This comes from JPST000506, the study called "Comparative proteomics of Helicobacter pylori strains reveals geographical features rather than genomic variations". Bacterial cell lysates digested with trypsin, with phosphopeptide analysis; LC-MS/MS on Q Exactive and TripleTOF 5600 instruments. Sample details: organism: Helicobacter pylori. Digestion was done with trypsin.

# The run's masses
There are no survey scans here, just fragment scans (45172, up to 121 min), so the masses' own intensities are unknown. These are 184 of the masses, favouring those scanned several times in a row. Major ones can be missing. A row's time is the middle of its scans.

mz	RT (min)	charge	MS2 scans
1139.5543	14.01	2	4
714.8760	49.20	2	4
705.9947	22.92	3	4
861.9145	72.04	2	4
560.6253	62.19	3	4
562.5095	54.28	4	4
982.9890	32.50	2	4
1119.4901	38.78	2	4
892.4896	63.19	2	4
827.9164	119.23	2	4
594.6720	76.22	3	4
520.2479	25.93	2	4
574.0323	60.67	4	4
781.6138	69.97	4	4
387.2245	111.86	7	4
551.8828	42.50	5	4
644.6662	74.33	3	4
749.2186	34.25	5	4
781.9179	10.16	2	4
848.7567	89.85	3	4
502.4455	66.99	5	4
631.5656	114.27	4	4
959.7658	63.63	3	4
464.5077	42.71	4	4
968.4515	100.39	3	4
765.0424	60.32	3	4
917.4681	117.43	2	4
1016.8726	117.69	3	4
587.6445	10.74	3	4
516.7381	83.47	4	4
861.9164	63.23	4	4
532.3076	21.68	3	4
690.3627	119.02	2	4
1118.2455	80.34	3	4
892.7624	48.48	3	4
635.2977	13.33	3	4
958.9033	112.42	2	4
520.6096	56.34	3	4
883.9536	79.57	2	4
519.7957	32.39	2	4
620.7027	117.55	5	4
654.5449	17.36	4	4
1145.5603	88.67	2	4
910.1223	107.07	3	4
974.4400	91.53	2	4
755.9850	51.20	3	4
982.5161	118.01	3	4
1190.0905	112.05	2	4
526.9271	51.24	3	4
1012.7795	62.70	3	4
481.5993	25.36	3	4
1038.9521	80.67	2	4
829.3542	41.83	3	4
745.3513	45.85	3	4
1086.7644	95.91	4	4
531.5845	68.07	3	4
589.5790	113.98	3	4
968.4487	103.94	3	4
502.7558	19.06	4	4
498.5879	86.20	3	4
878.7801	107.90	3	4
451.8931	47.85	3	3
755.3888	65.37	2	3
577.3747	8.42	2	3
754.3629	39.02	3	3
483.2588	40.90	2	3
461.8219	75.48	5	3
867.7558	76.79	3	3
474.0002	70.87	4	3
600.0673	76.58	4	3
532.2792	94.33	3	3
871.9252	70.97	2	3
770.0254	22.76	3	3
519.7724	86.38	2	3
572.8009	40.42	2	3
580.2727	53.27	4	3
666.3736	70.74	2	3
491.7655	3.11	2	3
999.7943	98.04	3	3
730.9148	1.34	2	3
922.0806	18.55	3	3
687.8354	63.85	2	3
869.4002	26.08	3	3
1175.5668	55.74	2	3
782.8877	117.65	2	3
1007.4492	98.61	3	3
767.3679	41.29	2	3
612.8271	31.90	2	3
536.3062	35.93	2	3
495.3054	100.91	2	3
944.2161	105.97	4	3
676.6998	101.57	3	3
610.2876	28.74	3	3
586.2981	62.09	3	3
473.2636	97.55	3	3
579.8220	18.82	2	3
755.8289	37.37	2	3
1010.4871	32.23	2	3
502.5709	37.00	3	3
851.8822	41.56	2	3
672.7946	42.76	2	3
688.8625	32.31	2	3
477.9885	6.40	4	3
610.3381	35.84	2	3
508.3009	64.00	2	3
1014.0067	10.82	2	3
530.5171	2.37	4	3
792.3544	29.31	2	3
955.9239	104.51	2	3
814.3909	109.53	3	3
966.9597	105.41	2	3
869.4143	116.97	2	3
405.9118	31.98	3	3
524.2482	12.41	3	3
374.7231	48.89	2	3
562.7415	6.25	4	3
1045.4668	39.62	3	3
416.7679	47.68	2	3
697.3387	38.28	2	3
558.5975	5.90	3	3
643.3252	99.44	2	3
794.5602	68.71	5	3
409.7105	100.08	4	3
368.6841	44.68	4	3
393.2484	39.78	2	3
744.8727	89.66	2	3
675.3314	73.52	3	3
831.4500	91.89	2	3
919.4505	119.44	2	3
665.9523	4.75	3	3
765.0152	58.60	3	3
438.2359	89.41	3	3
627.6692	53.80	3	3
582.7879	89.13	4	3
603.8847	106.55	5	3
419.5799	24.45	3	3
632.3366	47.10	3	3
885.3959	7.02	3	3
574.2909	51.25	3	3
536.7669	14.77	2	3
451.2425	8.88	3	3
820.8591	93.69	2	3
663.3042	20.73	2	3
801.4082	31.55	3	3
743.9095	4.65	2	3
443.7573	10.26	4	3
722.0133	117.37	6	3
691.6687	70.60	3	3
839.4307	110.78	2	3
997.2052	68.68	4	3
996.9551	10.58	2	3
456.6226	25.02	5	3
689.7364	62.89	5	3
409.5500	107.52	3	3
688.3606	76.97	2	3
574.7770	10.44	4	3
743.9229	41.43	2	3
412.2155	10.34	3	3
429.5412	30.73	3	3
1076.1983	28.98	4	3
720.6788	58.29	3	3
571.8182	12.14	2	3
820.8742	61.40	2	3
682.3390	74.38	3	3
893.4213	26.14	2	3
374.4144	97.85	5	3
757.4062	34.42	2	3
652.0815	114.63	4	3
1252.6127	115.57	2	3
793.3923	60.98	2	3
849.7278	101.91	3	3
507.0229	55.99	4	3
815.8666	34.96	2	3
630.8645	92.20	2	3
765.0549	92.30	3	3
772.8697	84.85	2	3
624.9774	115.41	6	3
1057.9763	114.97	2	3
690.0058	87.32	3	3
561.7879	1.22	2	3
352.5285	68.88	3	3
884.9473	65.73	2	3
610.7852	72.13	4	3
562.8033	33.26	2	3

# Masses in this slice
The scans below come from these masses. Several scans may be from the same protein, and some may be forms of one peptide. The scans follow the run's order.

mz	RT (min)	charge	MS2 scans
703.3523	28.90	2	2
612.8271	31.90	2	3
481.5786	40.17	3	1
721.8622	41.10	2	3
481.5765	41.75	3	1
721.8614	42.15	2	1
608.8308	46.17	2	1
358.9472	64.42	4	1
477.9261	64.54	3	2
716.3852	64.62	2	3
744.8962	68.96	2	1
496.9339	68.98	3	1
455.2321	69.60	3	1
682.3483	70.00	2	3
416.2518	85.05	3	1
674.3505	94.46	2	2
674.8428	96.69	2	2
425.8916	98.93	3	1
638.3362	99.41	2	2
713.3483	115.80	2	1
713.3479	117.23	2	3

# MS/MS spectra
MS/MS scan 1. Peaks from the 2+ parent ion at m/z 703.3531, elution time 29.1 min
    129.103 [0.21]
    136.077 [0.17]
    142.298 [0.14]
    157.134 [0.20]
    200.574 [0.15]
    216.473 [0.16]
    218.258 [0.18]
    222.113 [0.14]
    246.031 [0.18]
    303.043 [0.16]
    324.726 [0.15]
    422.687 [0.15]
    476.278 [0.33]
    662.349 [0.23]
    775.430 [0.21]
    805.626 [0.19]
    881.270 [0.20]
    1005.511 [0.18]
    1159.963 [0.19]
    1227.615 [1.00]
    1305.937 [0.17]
Annotated peaks: 476.278: y4 | 662.349: y6 | 775.430: y7
Plausible peptides:
- [Acetyl]-M[Oxidation]VNDIIADSLTR (prob. 0.90)
Protein: Small ribosomal subunit protein uS8 (rpsH, P66621)

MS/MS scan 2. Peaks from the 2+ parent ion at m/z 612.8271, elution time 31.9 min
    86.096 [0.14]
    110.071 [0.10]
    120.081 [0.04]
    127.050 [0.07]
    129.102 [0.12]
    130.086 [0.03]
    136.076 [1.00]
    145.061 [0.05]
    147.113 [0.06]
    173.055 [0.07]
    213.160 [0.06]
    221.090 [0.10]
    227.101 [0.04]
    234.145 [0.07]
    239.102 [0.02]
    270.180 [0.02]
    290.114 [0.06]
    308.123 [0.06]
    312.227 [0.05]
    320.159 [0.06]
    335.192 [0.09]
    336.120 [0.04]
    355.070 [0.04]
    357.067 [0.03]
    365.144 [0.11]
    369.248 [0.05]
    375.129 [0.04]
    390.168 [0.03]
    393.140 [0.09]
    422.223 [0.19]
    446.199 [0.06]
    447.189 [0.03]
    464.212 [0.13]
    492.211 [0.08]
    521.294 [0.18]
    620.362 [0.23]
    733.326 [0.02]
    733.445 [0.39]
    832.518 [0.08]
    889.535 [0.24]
Annotated peaks: 86.096: imm. L/I | 129.102: y1-H2O | 130.086: y1-NH3 | 136.076: imm. Y | 145.061: a2 | 147.113: y1 | 173.055: b2 | 213.160: int. VI | 221.090: int. GY | 234.145: y2 | 270.180: int. GVI | 308.123: a3 | 312.227: int. VIV | 320.159: int. YGV | 335.192: y3 | 336.120: b3 | 365.144: a4 | 369.248: int. GVIV | 375.129: b4-H2O | 393.140: b4 | 422.223: y4 | 464.212: a5 | 492.211: b5 | 521.294: y5 | 620.362: y6 | 733.445: y7 | 832.518: y8 | 889.535: y9
Plausible peptides:
- N[Deamidated]GYGVIVVSTSK (prob. 0.98)
Protein: Small ribosomal subunit protein uS8 (rpsH, P66621)

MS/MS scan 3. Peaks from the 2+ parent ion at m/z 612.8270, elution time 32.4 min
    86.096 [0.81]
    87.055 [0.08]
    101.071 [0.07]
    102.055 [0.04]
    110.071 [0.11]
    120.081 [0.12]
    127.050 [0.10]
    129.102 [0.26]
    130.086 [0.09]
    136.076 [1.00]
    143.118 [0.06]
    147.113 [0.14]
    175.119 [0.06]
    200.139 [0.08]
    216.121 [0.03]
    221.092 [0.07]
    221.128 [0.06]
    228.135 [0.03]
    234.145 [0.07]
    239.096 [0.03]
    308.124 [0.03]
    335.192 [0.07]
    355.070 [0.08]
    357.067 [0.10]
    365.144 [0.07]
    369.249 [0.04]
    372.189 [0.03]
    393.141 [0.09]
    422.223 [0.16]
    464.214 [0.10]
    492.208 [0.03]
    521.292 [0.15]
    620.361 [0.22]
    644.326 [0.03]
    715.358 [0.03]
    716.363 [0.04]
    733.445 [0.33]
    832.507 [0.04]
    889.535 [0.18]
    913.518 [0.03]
Same precursor as scan 2. The peaks in common include that scan's y2, y3, y4, y5, y6, y7, y8 and y9.
Annotated peaks: 86.096: imm. L/I | 129.102: y1-H2O | 130.086: y1-NH3 | 136.076: imm. Y | 147.113: y1 | 221.092: int. GY | 234.145: y2 | 308.124: a3 | 335.192: y3 | 365.144: a4 | 369.249: int. GVIV | 393.141: b4 | 422.223: y4 | 464.214: a5 | 492.208: b5 | 521.292: y5 | 620.361: y6 | 733.445: y7 | 832.507: y8 | 889.535: y9
Plausible peptides:
- N[Deamidated]GYGVIVVSTSK (prob. 0.98)
Protein: Small ribosomal subunit protein uS8 (rpsH, P66621)

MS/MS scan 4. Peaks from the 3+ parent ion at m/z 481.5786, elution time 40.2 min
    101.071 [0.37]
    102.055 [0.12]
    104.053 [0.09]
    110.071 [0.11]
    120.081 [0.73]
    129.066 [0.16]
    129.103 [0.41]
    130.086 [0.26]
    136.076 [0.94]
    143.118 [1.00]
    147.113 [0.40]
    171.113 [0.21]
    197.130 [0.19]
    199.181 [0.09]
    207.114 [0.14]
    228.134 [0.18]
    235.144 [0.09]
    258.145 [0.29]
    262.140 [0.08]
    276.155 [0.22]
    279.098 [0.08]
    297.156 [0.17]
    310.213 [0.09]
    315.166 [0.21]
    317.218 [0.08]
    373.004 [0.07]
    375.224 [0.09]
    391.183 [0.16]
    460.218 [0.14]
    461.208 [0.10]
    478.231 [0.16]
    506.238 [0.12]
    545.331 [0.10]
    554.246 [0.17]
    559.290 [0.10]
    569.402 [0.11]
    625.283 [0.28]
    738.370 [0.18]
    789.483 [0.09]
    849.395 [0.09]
Annotated peaks: 101.071: a1 | 102.055: imm. E | 129.103: y1-H2O | 130.086: y1-NH3 | 136.076: imm. Y | 147.113: y1 | 228.134: int. VQ | 258.145: y2-H2O | 276.155: y2 | 279.098: int. YD | 297.156: b3-H2O | 315.166: b3 | 391.183: y3 | 460.218: b4-H2O | 461.208: b4-NH3 | 478.231: b4 | 554.246: y4 | 559.290: b5-H2O | 625.283: y5 | 738.370: y6 | 849.395: y7-NH3
Plausible peptides:
- QSVYVQLAYDEK (prob. 0.99)
Protein: Small ribosomal subunit protein uS8 (rpsH, P66621)

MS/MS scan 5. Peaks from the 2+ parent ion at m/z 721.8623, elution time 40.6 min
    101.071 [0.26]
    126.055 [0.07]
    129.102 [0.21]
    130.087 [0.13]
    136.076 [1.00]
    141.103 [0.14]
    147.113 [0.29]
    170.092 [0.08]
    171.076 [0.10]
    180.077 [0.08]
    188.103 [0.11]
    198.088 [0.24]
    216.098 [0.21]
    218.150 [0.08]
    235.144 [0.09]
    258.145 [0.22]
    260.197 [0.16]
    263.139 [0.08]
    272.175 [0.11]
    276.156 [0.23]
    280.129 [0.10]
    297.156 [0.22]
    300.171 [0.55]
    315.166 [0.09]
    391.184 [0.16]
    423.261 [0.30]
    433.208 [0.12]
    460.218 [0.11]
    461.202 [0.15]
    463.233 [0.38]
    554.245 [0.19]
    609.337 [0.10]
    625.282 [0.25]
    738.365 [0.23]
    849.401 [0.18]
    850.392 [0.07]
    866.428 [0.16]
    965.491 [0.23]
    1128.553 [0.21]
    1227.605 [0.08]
The same neutral mass as scan 4, at another charge and at about the same time. The peaks in common include scan 4's b3, y1, y2, y3, y4, y5 and y6.
Annotated peaks: 101.071: a1 | 129.102: y1-H2O | 130.087: y1-NH3 | 136.076: imm. Y | 147.113: y1 | 188.103: a2 | 198.088: b2-H2O | 216.098: b2 | 235.144: int. VY-CO | 258.145: y2-H2O | 263.139: int. VY | 276.156: y2 | 297.156: b3-H2O | 315.166: b3 | 391.184: y3 | 460.218: b4-H2O | 461.202: b4-NH3 | 554.245: y4 | 625.282: y5 | 738.365: y6 | 849.401: y7-NH3 | 866.428: y7 | 965.491: y8 | 1128.553: y9
Plausible peptides:
- QSVYVQLAYDEK (prob. 0.99)
Protein: Small ribosomal subunit protein uS8 (rpsH, P66621)

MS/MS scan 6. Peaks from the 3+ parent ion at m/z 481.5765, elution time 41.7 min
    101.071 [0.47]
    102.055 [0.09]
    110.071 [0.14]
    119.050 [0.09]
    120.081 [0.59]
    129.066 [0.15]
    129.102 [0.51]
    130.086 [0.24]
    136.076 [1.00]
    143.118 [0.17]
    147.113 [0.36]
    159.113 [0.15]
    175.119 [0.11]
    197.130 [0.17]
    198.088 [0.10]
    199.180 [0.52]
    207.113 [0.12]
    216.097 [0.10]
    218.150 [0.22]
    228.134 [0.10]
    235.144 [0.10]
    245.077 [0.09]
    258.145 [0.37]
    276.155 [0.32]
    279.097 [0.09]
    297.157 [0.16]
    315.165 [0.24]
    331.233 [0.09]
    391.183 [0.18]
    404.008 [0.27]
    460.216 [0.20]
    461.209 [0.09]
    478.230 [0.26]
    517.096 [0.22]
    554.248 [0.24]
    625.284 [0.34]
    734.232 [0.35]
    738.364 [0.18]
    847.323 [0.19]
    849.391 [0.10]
Same neutral mass as scan 5, at another charge. The peaks in common include that scan's b2, b3, y1, y2, y3, y4, y5 and y6.
Annotated peaks: 101.071: a1 | 102.055: imm. E | 129.102: y1-H2O | 130.086: y1-NH3 | 136.076: imm. Y | 147.113: y1 | 198.088: b2-H2O | 216.097: b2 | 228.134: int. VQ | 245.077: int. DE | 258.145: y2-H2O | 276.155: y2 | 279.097: int. YD | 297.157: b3-H2O | 315.165: b3 | 391.183: y3 | 460.216: b4-H2O | 461.209: b4-NH3 | 478.230: b4 | 554.248: y4 | 625.284: y5 | 738.364: y6 | 849.391: y7-NH3
Plausible peptides:
- QSVYVQLAYDEK (prob. 0.99)
Protein: Small ribosomal subunit protein uS8 (rpsH, P66621)

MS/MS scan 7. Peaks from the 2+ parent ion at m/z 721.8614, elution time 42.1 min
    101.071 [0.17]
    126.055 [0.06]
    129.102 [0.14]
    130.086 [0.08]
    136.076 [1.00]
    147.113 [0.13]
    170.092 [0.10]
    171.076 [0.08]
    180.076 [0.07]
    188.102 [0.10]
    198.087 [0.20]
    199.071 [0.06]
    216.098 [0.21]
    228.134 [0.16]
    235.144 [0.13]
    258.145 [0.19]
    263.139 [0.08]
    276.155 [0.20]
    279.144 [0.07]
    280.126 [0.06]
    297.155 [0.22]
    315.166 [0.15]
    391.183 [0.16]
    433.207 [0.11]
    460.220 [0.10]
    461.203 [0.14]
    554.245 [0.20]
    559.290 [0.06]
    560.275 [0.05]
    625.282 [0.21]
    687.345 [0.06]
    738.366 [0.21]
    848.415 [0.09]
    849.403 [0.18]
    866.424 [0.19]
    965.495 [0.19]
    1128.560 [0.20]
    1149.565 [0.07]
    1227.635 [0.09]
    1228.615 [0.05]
The same neutral mass as scan 6, at another charge and at about the same time. The peaks in common include scan 6's b2, b3, y1, y2, y3, y4, y5 and y6.
Annotated peaks: 101.071: a1 | 129.102: y1-H2O | 130.086: y1-NH3 | 136.076: imm. Y | 147.113: y1 | 188.102: a2 | 198.087: b2-H2O | 199.071: b2-NH3 | 216.098: b2 | 228.134: int. VQ | 235.144: int. VY-CO | 258.145: y2-H2O | 263.139: int. VY | 276.155: y2 | 297.155: b3-H2O | 315.166: b3 | 391.183: y3 | 460.220: b4-H2O | 461.203: b4-NH3 | 554.245: y4 | 559.290: b5-H2O | 560.275: b5-NH3 | 625.282: y5 | 687.345: b6-H2O | 738.366: y6 | 848.415: y7-H2O | 849.403: y7-NH3 | 866.424: y7 | 965.495: y8 | 1128.560: y9 | 1149.565: b10-H2O | 1227.635: y10
Plausible peptides:
- QSVYVQLAYDEK (prob. 0.99)
Protein: Small ribosomal subunit protein uS8 (rpsH, P66621)

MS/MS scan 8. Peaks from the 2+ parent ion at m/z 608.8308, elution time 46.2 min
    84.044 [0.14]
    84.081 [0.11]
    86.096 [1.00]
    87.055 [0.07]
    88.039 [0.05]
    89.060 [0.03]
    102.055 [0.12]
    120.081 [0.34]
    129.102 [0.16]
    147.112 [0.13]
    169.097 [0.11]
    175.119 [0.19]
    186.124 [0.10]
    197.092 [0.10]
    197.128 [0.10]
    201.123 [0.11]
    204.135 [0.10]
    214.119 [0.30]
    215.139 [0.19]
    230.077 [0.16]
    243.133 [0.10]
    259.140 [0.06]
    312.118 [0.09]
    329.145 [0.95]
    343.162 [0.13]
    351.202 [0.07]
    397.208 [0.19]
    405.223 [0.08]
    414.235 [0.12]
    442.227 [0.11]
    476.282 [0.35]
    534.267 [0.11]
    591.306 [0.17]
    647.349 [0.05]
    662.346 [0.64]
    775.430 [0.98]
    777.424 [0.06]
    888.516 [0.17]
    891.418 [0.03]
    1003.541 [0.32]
Relative to scan 1, this peptide measures about 189.04 Da lighter. The peaks in common include scan 1's y4, y6 and y7.
Annotated peaks: 86.096: imm. L/I | 87.055: imm. N | 88.039: imm. D | 175.119: y1 | 186.124: a2 | 197.092: b2-NH3 | 197.128: int. LT-H2O | 201.123: int. SL | 214.119: b2 | 215.139: int. LT | 230.077: int. ND | 259.140: y2-NH3 | 312.118: b3-NH3 | 329.145: b3 | 343.162: int. NDI | 414.235: a4 | 442.227: b4 | 476.282: y4 | 591.306: y5 | 662.346: y6 | 775.430: y7 | 888.516: y8 | 1003.541: y9
Plausible peptides:
- VNDIIADSLTR (prob. 0.99)
Protein: Small ribosomal subunit protein uS8 (rpsH, P66621)

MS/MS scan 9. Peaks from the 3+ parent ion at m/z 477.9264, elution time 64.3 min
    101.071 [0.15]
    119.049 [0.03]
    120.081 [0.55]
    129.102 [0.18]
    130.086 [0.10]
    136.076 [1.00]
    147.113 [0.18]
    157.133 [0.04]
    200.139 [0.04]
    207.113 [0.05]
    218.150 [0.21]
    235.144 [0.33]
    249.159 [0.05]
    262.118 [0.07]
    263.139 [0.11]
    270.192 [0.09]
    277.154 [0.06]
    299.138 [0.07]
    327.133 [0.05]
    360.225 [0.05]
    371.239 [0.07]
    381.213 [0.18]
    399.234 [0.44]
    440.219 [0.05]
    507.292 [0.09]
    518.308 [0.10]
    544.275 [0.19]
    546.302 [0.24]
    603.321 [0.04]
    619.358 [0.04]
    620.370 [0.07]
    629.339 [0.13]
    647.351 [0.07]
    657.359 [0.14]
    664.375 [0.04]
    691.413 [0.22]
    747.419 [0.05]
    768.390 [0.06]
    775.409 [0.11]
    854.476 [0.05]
Annotated peaks: 101.071: imm. Q | 120.081: imm. F | 129.102: y1-H2O | 130.086: y1-NH3 | 136.076: imm. Y | 147.113: y1 | 200.139: y2-H2O | 218.150: y2 | 249.159: int. LY-CO | 270.192: b2 | 277.154: int. LY | 299.138: int. YY-CO | 327.133: int. YY | 371.239: a3 | 381.213: y3 | 399.234: b3 | 440.219: int. LYY | 518.308: a4 | 544.275: y4 | 546.302: b4 | 619.358: a5 | 629.339: b5-H2O | 647.351: b5 | 657.359: y5 | 747.419: a6 | 768.390: y6-NH3 | 775.409: b6
Plausible peptides:
- RLEFTQLYYAK (prob. 0.99)
Protein: Small ribosomal subunit protein uS8 (rpsH, P66621)
Likely also present: VYAIFNVK, 2+, precursor 477.28. Ions: 263.139: b2 | 360.225: y3 | 507.292: y4 | 691.413: y6 | 854.476: y7

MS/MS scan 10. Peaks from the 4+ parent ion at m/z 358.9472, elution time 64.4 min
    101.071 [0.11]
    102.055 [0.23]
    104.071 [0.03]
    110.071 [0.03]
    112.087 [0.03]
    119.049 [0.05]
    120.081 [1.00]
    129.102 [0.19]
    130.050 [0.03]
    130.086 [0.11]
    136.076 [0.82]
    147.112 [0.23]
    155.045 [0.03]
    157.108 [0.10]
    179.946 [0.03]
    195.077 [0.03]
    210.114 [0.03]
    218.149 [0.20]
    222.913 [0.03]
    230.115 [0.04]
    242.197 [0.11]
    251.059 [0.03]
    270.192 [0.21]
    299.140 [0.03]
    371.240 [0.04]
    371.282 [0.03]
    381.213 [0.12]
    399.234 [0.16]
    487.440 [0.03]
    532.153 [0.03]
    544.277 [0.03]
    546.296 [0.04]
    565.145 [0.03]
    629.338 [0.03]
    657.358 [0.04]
Annotated peaks: 101.071: imm. Q | 102.055: imm. E | 112.087: imm. R-NH3 | 120.081: imm. F | 129.102: y1-H2O | 130.086: y1-NH3 | 136.076: imm. Y | 147.112: y1 | 218.149: y2 | 230.115: int. TQ | 242.197: a2 | 270.192: b2 | 371.240: a3 | 381.213: y3 | 399.234: b3 | 544.277: y4 | 629.338: b5-H2O | 657.358: y5
Plausible peptides:
- RLEFTQLYYAK selected as M+1 (prob. 0.99)
Protein: Small ribosomal subunit protein uS8 (rpsH, P66621)

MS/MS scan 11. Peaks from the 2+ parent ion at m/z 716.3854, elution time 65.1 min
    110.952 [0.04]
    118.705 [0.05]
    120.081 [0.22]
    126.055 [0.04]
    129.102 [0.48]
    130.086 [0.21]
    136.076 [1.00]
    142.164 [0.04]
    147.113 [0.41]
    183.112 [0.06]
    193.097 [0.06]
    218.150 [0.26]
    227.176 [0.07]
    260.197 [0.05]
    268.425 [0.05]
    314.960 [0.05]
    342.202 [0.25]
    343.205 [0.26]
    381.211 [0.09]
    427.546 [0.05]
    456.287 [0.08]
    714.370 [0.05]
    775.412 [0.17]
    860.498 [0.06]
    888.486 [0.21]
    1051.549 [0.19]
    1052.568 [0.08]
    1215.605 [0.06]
The same neutral mass as scan 9, at another charge. The peaks in common include scan 9's b6, y1, y2 and y3.
Annotated peaks: 120.081: imm. F | 129.102: y1-H2O | 130.086: y1-NH3 | 136.076: imm. Y | 147.113: y1 | 218.150: y2 | 381.211: y3 | 775.412: b6 | 860.498: a7 | 888.486: b7 | 1051.549: b8
Plausible peptides:
- RLEFTQLYYAK (prob. 0.99)
Protein: Small ribosomal subunit protein uS8 (rpsH, P66621)

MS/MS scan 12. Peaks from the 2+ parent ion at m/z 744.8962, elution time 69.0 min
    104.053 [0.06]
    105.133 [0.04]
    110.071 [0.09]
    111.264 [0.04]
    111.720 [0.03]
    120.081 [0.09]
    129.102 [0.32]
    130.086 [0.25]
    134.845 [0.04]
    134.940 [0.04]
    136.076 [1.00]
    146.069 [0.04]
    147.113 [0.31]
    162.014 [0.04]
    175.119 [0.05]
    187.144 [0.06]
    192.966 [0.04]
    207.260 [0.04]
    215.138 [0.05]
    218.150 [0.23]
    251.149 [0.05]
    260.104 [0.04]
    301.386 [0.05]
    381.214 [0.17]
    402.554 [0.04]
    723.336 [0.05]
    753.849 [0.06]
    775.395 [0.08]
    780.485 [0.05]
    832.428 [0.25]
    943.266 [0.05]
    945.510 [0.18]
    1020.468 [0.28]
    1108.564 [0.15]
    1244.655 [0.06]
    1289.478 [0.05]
Compared with scan 9, the neutral mass is about 57.02 Da heavier. Recurring here: that scan's y1, y2 and y3. Shifted by that mass: that scan's b6 to 832.428.
Annotated peaks: 120.081: imm. F | 129.102: y1-H2O | 130.086: y1-NH3 | 136.076: imm. Y | 147.113: y1 | 218.150: y2 | 381.214: y3 | 832.428: b6 | 945.510: b7 | 1108.564: b8
Plausible peptides:
- [Carbamidomethyl]-RLEFTQLYYAK (prob. 0.55)
- RLE[Carbamidomethyl]FTQLYYAK (prob. 0.10)
Protein: Small ribosomal subunit protein uS8 (rpsH, P66621), if the peptide is right

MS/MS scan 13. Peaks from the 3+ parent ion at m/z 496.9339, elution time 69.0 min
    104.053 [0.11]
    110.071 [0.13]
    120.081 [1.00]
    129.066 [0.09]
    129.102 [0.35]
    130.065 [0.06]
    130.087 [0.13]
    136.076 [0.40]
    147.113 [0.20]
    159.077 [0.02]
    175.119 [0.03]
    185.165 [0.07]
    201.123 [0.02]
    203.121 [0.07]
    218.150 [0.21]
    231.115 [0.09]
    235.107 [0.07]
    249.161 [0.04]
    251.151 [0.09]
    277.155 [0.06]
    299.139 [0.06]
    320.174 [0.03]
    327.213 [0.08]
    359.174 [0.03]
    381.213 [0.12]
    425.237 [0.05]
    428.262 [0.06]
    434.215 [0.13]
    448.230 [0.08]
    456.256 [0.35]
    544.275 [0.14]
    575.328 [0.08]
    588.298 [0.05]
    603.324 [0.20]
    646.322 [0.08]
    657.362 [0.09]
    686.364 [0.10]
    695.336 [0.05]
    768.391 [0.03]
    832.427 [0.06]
Compared with scan 9, the neutral mass is about 57.02 Da heavier. Shared peaks include that scan's y1, y2, y3, y4 and y5. Moved by the same mass: scan 9's b2 to 327.213, b3 to 456.256, b4 to 603.324, b6 to 832.427.
Annotated peaks: 120.081: imm. F | 129.102: y1-H2O | 130.087: y1-NH3 | 136.076: imm. Y | 147.113: y1 | 201.123: y2-NH3 | 218.150: y2 | 235.107: int. YA | 249.161: int. LY-CO | 277.155: int. LY | 327.213: b2 | 381.213: y3 | 428.262: a3 | 456.256: b3 | 544.275: y4 | 575.328: a4 | 603.324: b4 | 657.362: y5 | 686.364: b5-H2O | 768.391: y6-NH3 | 832.427: b6
Plausible peptides:
- [Carbamidomethyl]-RLEFTQLYYAK (prob. 0.70)
Protein: Small ribosomal subunit protein uS8 (rpsH, P66621), if the peptide is right

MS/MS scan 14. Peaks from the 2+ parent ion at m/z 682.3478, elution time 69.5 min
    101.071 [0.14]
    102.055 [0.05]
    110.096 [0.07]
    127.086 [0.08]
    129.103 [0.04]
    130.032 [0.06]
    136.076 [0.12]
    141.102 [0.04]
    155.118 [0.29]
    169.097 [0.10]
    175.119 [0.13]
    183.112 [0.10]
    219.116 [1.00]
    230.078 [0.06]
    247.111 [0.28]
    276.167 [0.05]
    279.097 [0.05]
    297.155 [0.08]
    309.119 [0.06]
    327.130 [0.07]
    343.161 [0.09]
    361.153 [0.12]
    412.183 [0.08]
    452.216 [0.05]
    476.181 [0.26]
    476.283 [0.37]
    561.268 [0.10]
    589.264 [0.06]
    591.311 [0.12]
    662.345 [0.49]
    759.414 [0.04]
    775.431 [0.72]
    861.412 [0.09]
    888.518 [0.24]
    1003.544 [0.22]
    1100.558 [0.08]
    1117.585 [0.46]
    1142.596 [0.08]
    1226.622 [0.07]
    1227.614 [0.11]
Compared with scan 1, the neutral mass is about 42.01 Da lighter. The peaks in common include scan 1's y4, y6 and y7.
Annotated peaks: 175.119: y1 | 183.112: b2-CH4SO | 219.116: a2 | 230.078: int. ND | 247.111: b2 | 276.167: y2 | 297.155: b3-CH4SO | 343.161: int. NDI | 361.153: b3 | 412.183: b4-CH4SO | 476.181: b4 | 476.283: y4 | 561.268: a5 | 589.264: b5 | 591.311: y5 | 662.345: y6 | 775.431: y7 | 888.518: y8 | 1003.544: y9 | 1100.558: y10-NH3 | 1117.585: y10
Plausible peptides:
- M[Oxidation]VNDIIADSLTR (prob. 0.99)
Protein: Small ribosomal subunit protein uS8 (rpsH, P66621)

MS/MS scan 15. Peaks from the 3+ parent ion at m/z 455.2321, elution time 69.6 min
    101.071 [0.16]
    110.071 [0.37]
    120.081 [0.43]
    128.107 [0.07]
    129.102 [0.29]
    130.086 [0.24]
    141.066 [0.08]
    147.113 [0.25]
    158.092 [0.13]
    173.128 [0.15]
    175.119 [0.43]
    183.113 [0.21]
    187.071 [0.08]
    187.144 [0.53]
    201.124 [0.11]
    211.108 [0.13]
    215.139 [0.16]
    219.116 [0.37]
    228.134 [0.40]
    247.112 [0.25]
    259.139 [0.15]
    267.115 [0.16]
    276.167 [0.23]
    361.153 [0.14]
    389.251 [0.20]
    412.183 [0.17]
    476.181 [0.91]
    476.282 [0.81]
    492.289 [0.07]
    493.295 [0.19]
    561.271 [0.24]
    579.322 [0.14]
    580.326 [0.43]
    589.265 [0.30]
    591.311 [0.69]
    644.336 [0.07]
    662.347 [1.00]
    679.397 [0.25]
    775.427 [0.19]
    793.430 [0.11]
The same neutral mass as scan 14, in a different charge state and at about the same time. Recurring here: that scan's b4, b5, y1, y2, y4, y5, y6 and y7.
Annotated peaks: 158.092: y1-NH3 | 173.128: int. SL-CO | 175.119: y1 | 183.113: b2-CH4SO | 187.071: int. AD | 187.144: int. LT-CO | 201.124: int. SL | 215.139: int. LT | 219.116: a2 | 247.112: b2 | 259.139: y2-NH3 | 276.167: y2 | 361.153: b3 | 389.251: y3 | 412.183: b4-CH4SO | 476.181: b4 | 476.282: y4 | 561.271: a5 | 589.265: b5 | 591.311: y5 | 644.336: y6-H2O | 662.347: y6 | 775.427: y7
Plausible peptides:
- M[Oxidation]VNDIIADSLTR (prob. 0.90)
Protein: Small ribosomal subunit protein uS8 (rpsH, P66621)

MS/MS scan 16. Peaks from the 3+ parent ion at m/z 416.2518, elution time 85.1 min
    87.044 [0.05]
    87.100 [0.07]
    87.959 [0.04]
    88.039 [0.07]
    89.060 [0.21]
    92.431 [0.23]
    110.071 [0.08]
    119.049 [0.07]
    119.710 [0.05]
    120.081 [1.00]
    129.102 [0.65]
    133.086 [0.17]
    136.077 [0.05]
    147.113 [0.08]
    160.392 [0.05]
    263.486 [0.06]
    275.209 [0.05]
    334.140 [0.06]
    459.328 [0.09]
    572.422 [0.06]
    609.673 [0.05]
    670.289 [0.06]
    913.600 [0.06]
Annotated peaks: 88.039: imm. D | 120.081: imm. F | 129.102: y1-H2O | 147.113: y1 | 275.209: y2 | 334.140: b3 | 459.328: y4 | 572.422: y5 | 913.600: y8
Plausible peptides:
- FGEIDIIALKK (prob. 0.90)
Protein: UPF0102 protein HP_0823 (HP_0823, O25499) (or a close relative)

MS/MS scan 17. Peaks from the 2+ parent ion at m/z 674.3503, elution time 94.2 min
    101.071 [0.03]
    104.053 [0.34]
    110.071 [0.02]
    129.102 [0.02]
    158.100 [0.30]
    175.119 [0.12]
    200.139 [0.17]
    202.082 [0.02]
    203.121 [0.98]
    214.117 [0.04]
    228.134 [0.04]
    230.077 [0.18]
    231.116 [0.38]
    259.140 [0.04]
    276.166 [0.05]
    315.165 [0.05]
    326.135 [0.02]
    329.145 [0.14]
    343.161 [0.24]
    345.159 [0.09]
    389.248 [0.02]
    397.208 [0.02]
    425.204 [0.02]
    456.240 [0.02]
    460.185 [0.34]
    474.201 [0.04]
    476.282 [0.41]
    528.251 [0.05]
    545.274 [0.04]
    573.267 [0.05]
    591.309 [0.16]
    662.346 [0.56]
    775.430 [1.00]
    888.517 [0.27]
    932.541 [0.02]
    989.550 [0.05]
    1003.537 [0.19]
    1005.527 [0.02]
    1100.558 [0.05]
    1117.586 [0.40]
Against scan 15, the neutral mass is about 15.99 Da lighter. Shared peaks include that scan's y1, y2, y3, y4, y5, y6 and y7. Moved by the same mass: that scan's b2 to 231.116, b3 to 345.159, b4 to 460.185, b5 to 573.267.
Annotated peaks: 104.053: imm. M | 175.119: y1 | 202.082: int. ND-CO | 203.121: a2 | 214.117: int. VN | 230.077: int. ND | 231.116: b2 | 259.140: y2-NH3 | 276.166: y2 | 329.145: int. VND | 343.161: int. NDI | 345.159: b3 | 389.248: y3 | 460.185: b4 | 476.282: y4 | 545.274: a5 | 573.267: b5 | 591.309: y5 | 662.346: y6 | 775.430: y7 | 888.517: y8 | 1003.537: y9 | 1100.558: y10-NH3 | 1117.586: y10
Plausible peptides:
- MVNDIIADSLTR (prob. 0.99)
Protein: Small ribosomal subunit protein uS8 (rpsH, P66621)

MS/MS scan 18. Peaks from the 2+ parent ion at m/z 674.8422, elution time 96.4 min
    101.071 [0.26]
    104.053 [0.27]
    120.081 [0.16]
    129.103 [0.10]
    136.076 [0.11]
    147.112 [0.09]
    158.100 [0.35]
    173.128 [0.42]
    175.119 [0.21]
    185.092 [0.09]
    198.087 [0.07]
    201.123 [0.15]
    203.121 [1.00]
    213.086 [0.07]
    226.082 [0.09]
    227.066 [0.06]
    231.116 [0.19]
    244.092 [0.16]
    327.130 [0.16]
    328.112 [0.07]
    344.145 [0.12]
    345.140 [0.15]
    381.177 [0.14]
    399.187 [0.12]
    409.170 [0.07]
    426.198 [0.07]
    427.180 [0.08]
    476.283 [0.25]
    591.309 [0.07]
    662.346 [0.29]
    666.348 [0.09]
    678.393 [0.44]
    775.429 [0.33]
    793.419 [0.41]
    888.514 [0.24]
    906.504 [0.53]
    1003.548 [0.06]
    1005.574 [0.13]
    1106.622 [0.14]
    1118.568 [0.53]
Relative to scan 17, the neutral mass is about 0.98 Da heavier. Shared peaks include scan 17's b2, y1, y4, y5, y6, y7, y8 and y9. Moved by the same mass: that scan's y10 to 1118.568.
Annotated peaks: 104.053: imm. M | 173.128: int. SL-CO | 175.119: y1 | 201.123: int. SL | 203.121: a2 | 231.116: b2 | 344.145: int. N[Deamidated]DI | 476.283: y4 | 591.309: y5 | 662.346: y6 | 775.429: y7 | 888.514: y8 | 1003.548: y9 | 1118.568: y10
Plausible peptides:
- MVN[Deamidated]DIIADSLTR (prob. 0.99)
Protein: Small ribosomal subunit protein uS8 (rpsH, P66621)

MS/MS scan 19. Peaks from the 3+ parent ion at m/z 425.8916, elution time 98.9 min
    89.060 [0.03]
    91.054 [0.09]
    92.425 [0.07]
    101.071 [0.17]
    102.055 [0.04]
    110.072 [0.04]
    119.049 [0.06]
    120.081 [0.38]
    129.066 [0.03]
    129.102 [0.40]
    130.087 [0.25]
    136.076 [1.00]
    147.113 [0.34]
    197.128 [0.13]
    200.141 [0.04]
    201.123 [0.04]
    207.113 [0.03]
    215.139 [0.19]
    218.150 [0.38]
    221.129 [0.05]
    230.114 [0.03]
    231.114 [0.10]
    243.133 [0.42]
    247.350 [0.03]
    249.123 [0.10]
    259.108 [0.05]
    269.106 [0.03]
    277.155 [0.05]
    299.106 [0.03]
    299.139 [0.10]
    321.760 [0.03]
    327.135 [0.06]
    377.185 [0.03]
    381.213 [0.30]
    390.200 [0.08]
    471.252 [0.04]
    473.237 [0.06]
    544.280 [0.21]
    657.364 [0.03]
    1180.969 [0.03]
Against scan 11, the neutral mass is about 156.10 Da lighter. Shared peaks include that scan's y1, y2 and y3.
Annotated peaks: 101.071: imm. Q | 102.055: imm. E | 120.081: imm. F | 129.102: y1-H2O | 130.087: y1-NH3 | 136.076: imm. Y | 147.113: y1 | 200.141: y2-H2O | 201.123: y2-NH3 | 215.139: a2 | 218.150: y2 | 221.129: int. FT-CO | 230.114: int. TQ | 231.114: int. FT-H2O | 243.133: b2 | 249.123: int. FT | 277.155: int. LY | 299.139: int. YY-CO | 327.135: int. YY | 381.213: y3 | 390.200: b3 | 473.237: b4-H2O | 544.280: y4 | 657.364: y5
Plausible peptides:
- LEFTQLYYAK (prob. 0.99)
Protein: Small ribosomal subunit protein uS8 (rpsH, P66621)

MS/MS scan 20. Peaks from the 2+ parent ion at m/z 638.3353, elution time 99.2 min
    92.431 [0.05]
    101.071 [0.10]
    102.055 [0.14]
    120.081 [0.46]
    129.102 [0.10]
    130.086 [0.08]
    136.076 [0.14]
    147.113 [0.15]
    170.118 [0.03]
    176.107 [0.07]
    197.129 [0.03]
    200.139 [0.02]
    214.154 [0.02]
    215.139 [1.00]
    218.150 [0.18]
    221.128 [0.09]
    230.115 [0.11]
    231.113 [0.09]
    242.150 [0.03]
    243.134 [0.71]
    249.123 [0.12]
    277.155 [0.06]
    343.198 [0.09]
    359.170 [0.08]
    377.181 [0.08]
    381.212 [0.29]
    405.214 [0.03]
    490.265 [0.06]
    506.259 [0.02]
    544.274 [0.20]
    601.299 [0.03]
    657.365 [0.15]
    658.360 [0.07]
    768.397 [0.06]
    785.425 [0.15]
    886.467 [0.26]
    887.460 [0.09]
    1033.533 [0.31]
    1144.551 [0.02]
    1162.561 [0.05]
The same neutral mass as scan 19, in a different charge state and at about the same time. Recurring here: scan 19's b2, y1, y2, y3, y4 and y5.
Annotated peaks: 101.071: imm. Q | 102.055: imm. E | 120.081: imm. F | 129.102: y1-H2O | 130.086: y1-NH3 | 136.076: imm. Y | 147.113: y1 | 200.139: y2-H2O | 214.154: int. QL-CO | 215.139: a2 | 218.150: y2 | 221.128: int. FT-CO | 230.115: int. TQ | 231.113: int. FT-H2O | 242.150: int. QL | 243.134: b2 | 249.123: int. FT | 277.155: int. LY | 343.198: int. TQL | 359.170: int. FTQ-H2O | 377.181: int. FTQ | 381.212: y3 | 405.214: int. QLY | 490.265: int. FTQL | 506.259: int. TQLY | 544.274: y4 | 601.299: b5-H2O | 657.365: y5 | 768.397: y6-NH3 | 785.425: y6 | 886.467: y7 | 1033.533: y8 | 1144.551: y9-H2O | 1162.561: y9
Plausible peptides:
- LEFTQLYYAK (prob. 0.99)
Protein: Small ribosomal subunit protein uS8 (rpsH, P66621)

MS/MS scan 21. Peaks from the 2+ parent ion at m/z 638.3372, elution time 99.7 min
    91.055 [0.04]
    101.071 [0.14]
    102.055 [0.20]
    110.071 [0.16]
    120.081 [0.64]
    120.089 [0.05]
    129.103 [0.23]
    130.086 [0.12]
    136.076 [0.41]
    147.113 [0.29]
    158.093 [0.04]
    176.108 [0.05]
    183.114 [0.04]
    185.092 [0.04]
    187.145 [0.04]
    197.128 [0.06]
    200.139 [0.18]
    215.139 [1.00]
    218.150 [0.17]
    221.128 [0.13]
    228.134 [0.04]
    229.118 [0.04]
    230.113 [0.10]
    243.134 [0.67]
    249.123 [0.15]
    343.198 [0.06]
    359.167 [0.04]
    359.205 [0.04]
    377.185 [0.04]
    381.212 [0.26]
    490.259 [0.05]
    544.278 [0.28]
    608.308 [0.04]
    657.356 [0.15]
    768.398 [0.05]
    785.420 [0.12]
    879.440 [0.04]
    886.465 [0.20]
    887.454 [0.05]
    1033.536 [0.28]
Same precursor as scan 20. Shared peaks include scan 20's y1, y2, y3, y4, y5, y6, y7 and y8.
Annotated peaks: 101.071: imm. Q | 102.055: imm. E | 120.081: imm. F | 129.103: y1-H2O | 130.086: y1-NH3 | 136.076: imm. Y | 147.113: y1 | 200.139: y2-H2O | 215.139: a2 | 218.150: y2 | 221.128: int. FT-CO | 230.113: int. TQ | 243.134: b2 | 249.123: int. FT | 343.198: int. TQL | 377.185: int. FTQ | 381.212: y3 | 544.278: y4 | 657.356: y5 | 768.398: y6-NH3 | 785.420: y6 | 886.465: y7 | 1033.536: y8
Plausible peptides:
- LEFTQLYYAK (prob. 0.99)
Protein: Small ribosomal subunit protein uS8 (rpsH, P66621)

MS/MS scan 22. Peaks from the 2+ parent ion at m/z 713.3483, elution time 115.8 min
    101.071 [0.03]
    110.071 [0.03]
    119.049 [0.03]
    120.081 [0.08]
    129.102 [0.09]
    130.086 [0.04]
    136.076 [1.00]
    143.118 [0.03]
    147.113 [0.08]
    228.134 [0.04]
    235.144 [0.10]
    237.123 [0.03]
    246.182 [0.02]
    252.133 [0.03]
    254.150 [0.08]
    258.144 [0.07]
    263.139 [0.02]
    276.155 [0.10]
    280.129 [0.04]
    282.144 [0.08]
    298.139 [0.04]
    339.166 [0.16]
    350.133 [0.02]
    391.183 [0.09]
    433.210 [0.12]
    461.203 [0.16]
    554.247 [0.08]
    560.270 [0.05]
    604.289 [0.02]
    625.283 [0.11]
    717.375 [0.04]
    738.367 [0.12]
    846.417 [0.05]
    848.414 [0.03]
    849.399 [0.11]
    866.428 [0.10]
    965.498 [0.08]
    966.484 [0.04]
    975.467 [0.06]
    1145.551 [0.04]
Relative to scan 6, this peptide measures about 17.03 Da lighter. Shared peaks include scan 6's y1, y2, y3, y4, y5 and y6. Moved by the same mass: that scan's b3 to 298.139, b4 to 461.203.
Annotated peaks: 101.071: imm. Q | 129.102: y1-H2O | 130.086: y1-NH3 | 136.076: imm. Y | 147.113: y1 | 228.134: int. VQ | 235.144: int. VY-CO | 258.144: y2-H2O | 263.139: int. VY | 276.155: y2 | 280.129: b3-H2O | 298.139: b3 | 350.133: int. AYD | 391.183: y3 | 433.210: a4 | 461.203: b4 | 554.247: y4 | 560.270: b5 | 625.283: y5 | 738.367: y6 | 848.414: y7-H2O | 849.399: y7-NH3 | 866.428: y7 | 965.498: y8
Plausible peptides:
- [Gln->pyro-Glu]-QSVYVQLAYDEK (prob. 0.99)
Protein: Small ribosomal subunit protein uS8 (rpsH, P66621)

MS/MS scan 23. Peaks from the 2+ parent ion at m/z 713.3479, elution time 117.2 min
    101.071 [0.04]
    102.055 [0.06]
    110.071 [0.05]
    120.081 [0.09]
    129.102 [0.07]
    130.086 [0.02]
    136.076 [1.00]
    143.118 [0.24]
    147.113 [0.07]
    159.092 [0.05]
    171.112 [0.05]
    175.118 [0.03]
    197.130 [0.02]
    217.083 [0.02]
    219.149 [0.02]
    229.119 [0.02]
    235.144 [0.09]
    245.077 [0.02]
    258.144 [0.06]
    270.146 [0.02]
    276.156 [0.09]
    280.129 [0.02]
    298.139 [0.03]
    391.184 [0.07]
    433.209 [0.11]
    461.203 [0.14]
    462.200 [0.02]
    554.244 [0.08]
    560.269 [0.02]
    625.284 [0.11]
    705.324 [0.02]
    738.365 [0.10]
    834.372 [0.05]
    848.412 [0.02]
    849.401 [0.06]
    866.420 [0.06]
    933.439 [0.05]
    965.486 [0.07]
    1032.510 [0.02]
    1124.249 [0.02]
The same precursor as scan 22. The peaks in common include that scan's y1, y2, y3, y4, y5, y6, y7 and y8.
Annotated peaks: 101.071: imm. Q | 102.055: imm. E | 129.102: y1-H2O | 130.086: y1-NH3 | 136.076: imm. Y | 147.113: y1 | 217.083: int. DE-CO | 245.077: int. DE | 258.144: y2-H2O | 270.146: a3 | 276.156: y2 | 280.129: b3-H2O | 298.139: b3 | 391.184: y3 | 433.209: a4 | 461.203: b4 | 554.244: y4 | 560.269: b5 | 625.284: y5 | 738.365: y6 | 848.412: y7-H2O | 849.401: y7-NH3 | 866.420: y7 | 965.486: y8
Plausible peptides:
- [Gln->pyro-Glu]-QSVYVQLAYDEK (prob. 0.99)
Protein: Small ribosomal subunit protein uS8 (rpsH, P66621)

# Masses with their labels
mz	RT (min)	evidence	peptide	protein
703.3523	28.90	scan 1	[Acetyl]-M[Oxidation]VNDIIADSLTR	rpsH
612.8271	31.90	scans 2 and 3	N[Deamidated]GYGVIVVSTSK	rpsH
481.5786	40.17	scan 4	QSVYVQLAYDEK	rpsH
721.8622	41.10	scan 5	QSVYVQLAYDEK	rpsH
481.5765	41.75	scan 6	QSVYVQLAYDEK	rpsH
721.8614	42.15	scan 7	QSVYVQLAYDEK	rpsH
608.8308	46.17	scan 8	VNDIIADSLTR	rpsH
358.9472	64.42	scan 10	RLEFTQLYYAK selected as M+1	rpsH
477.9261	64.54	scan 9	RLEFTQLYYAK	rpsH
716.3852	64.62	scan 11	RLEFTQLYYAK	rpsH
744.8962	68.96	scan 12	[Carbamidomethyl]-RLEFTQLYYAK (uncertain)	rpsH, if the peptide is right
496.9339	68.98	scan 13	[Carbamidomethyl]-RLEFTQLYYAK (uncertain)	rpsH, if the peptide is right
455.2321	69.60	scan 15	M[Oxidation]VNDIIADSLTR	rpsH
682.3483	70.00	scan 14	M[Oxidation]VNDIIADSLTR	rpsH
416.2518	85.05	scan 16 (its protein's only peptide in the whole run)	FGEIDIIALKK	HP_0823 (or a close relative) (rests on one peptide)
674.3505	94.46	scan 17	MVNDIIADSLTR	rpsH
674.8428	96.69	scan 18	MVN[Deamidated]DIIADSLTR	rpsH
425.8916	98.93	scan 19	LEFTQLYYAK	rpsH
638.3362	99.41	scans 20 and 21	LEFTQLYYAK	rpsH
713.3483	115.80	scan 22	[Gln->pyro-Glu]-QSVYVQLAYDEK	rpsH
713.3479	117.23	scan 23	[Gln->pyro-Glu]-QSVYVQLAYDEK	rpsH

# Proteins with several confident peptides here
- Scans 1, 2, 3, 4, 5, 6, 7, 8, 9, 10, 11, 14, 15, 17, 18, 19, 20, 21, 22 and 23: 6 peptides of Small ribosomal subunit protein uS8 (rpsH, P66621). These scans cover residues 1-12, 20-30, 57-68 and 98-109 of its 131 residues. Scans 12 and 13 may belong here too.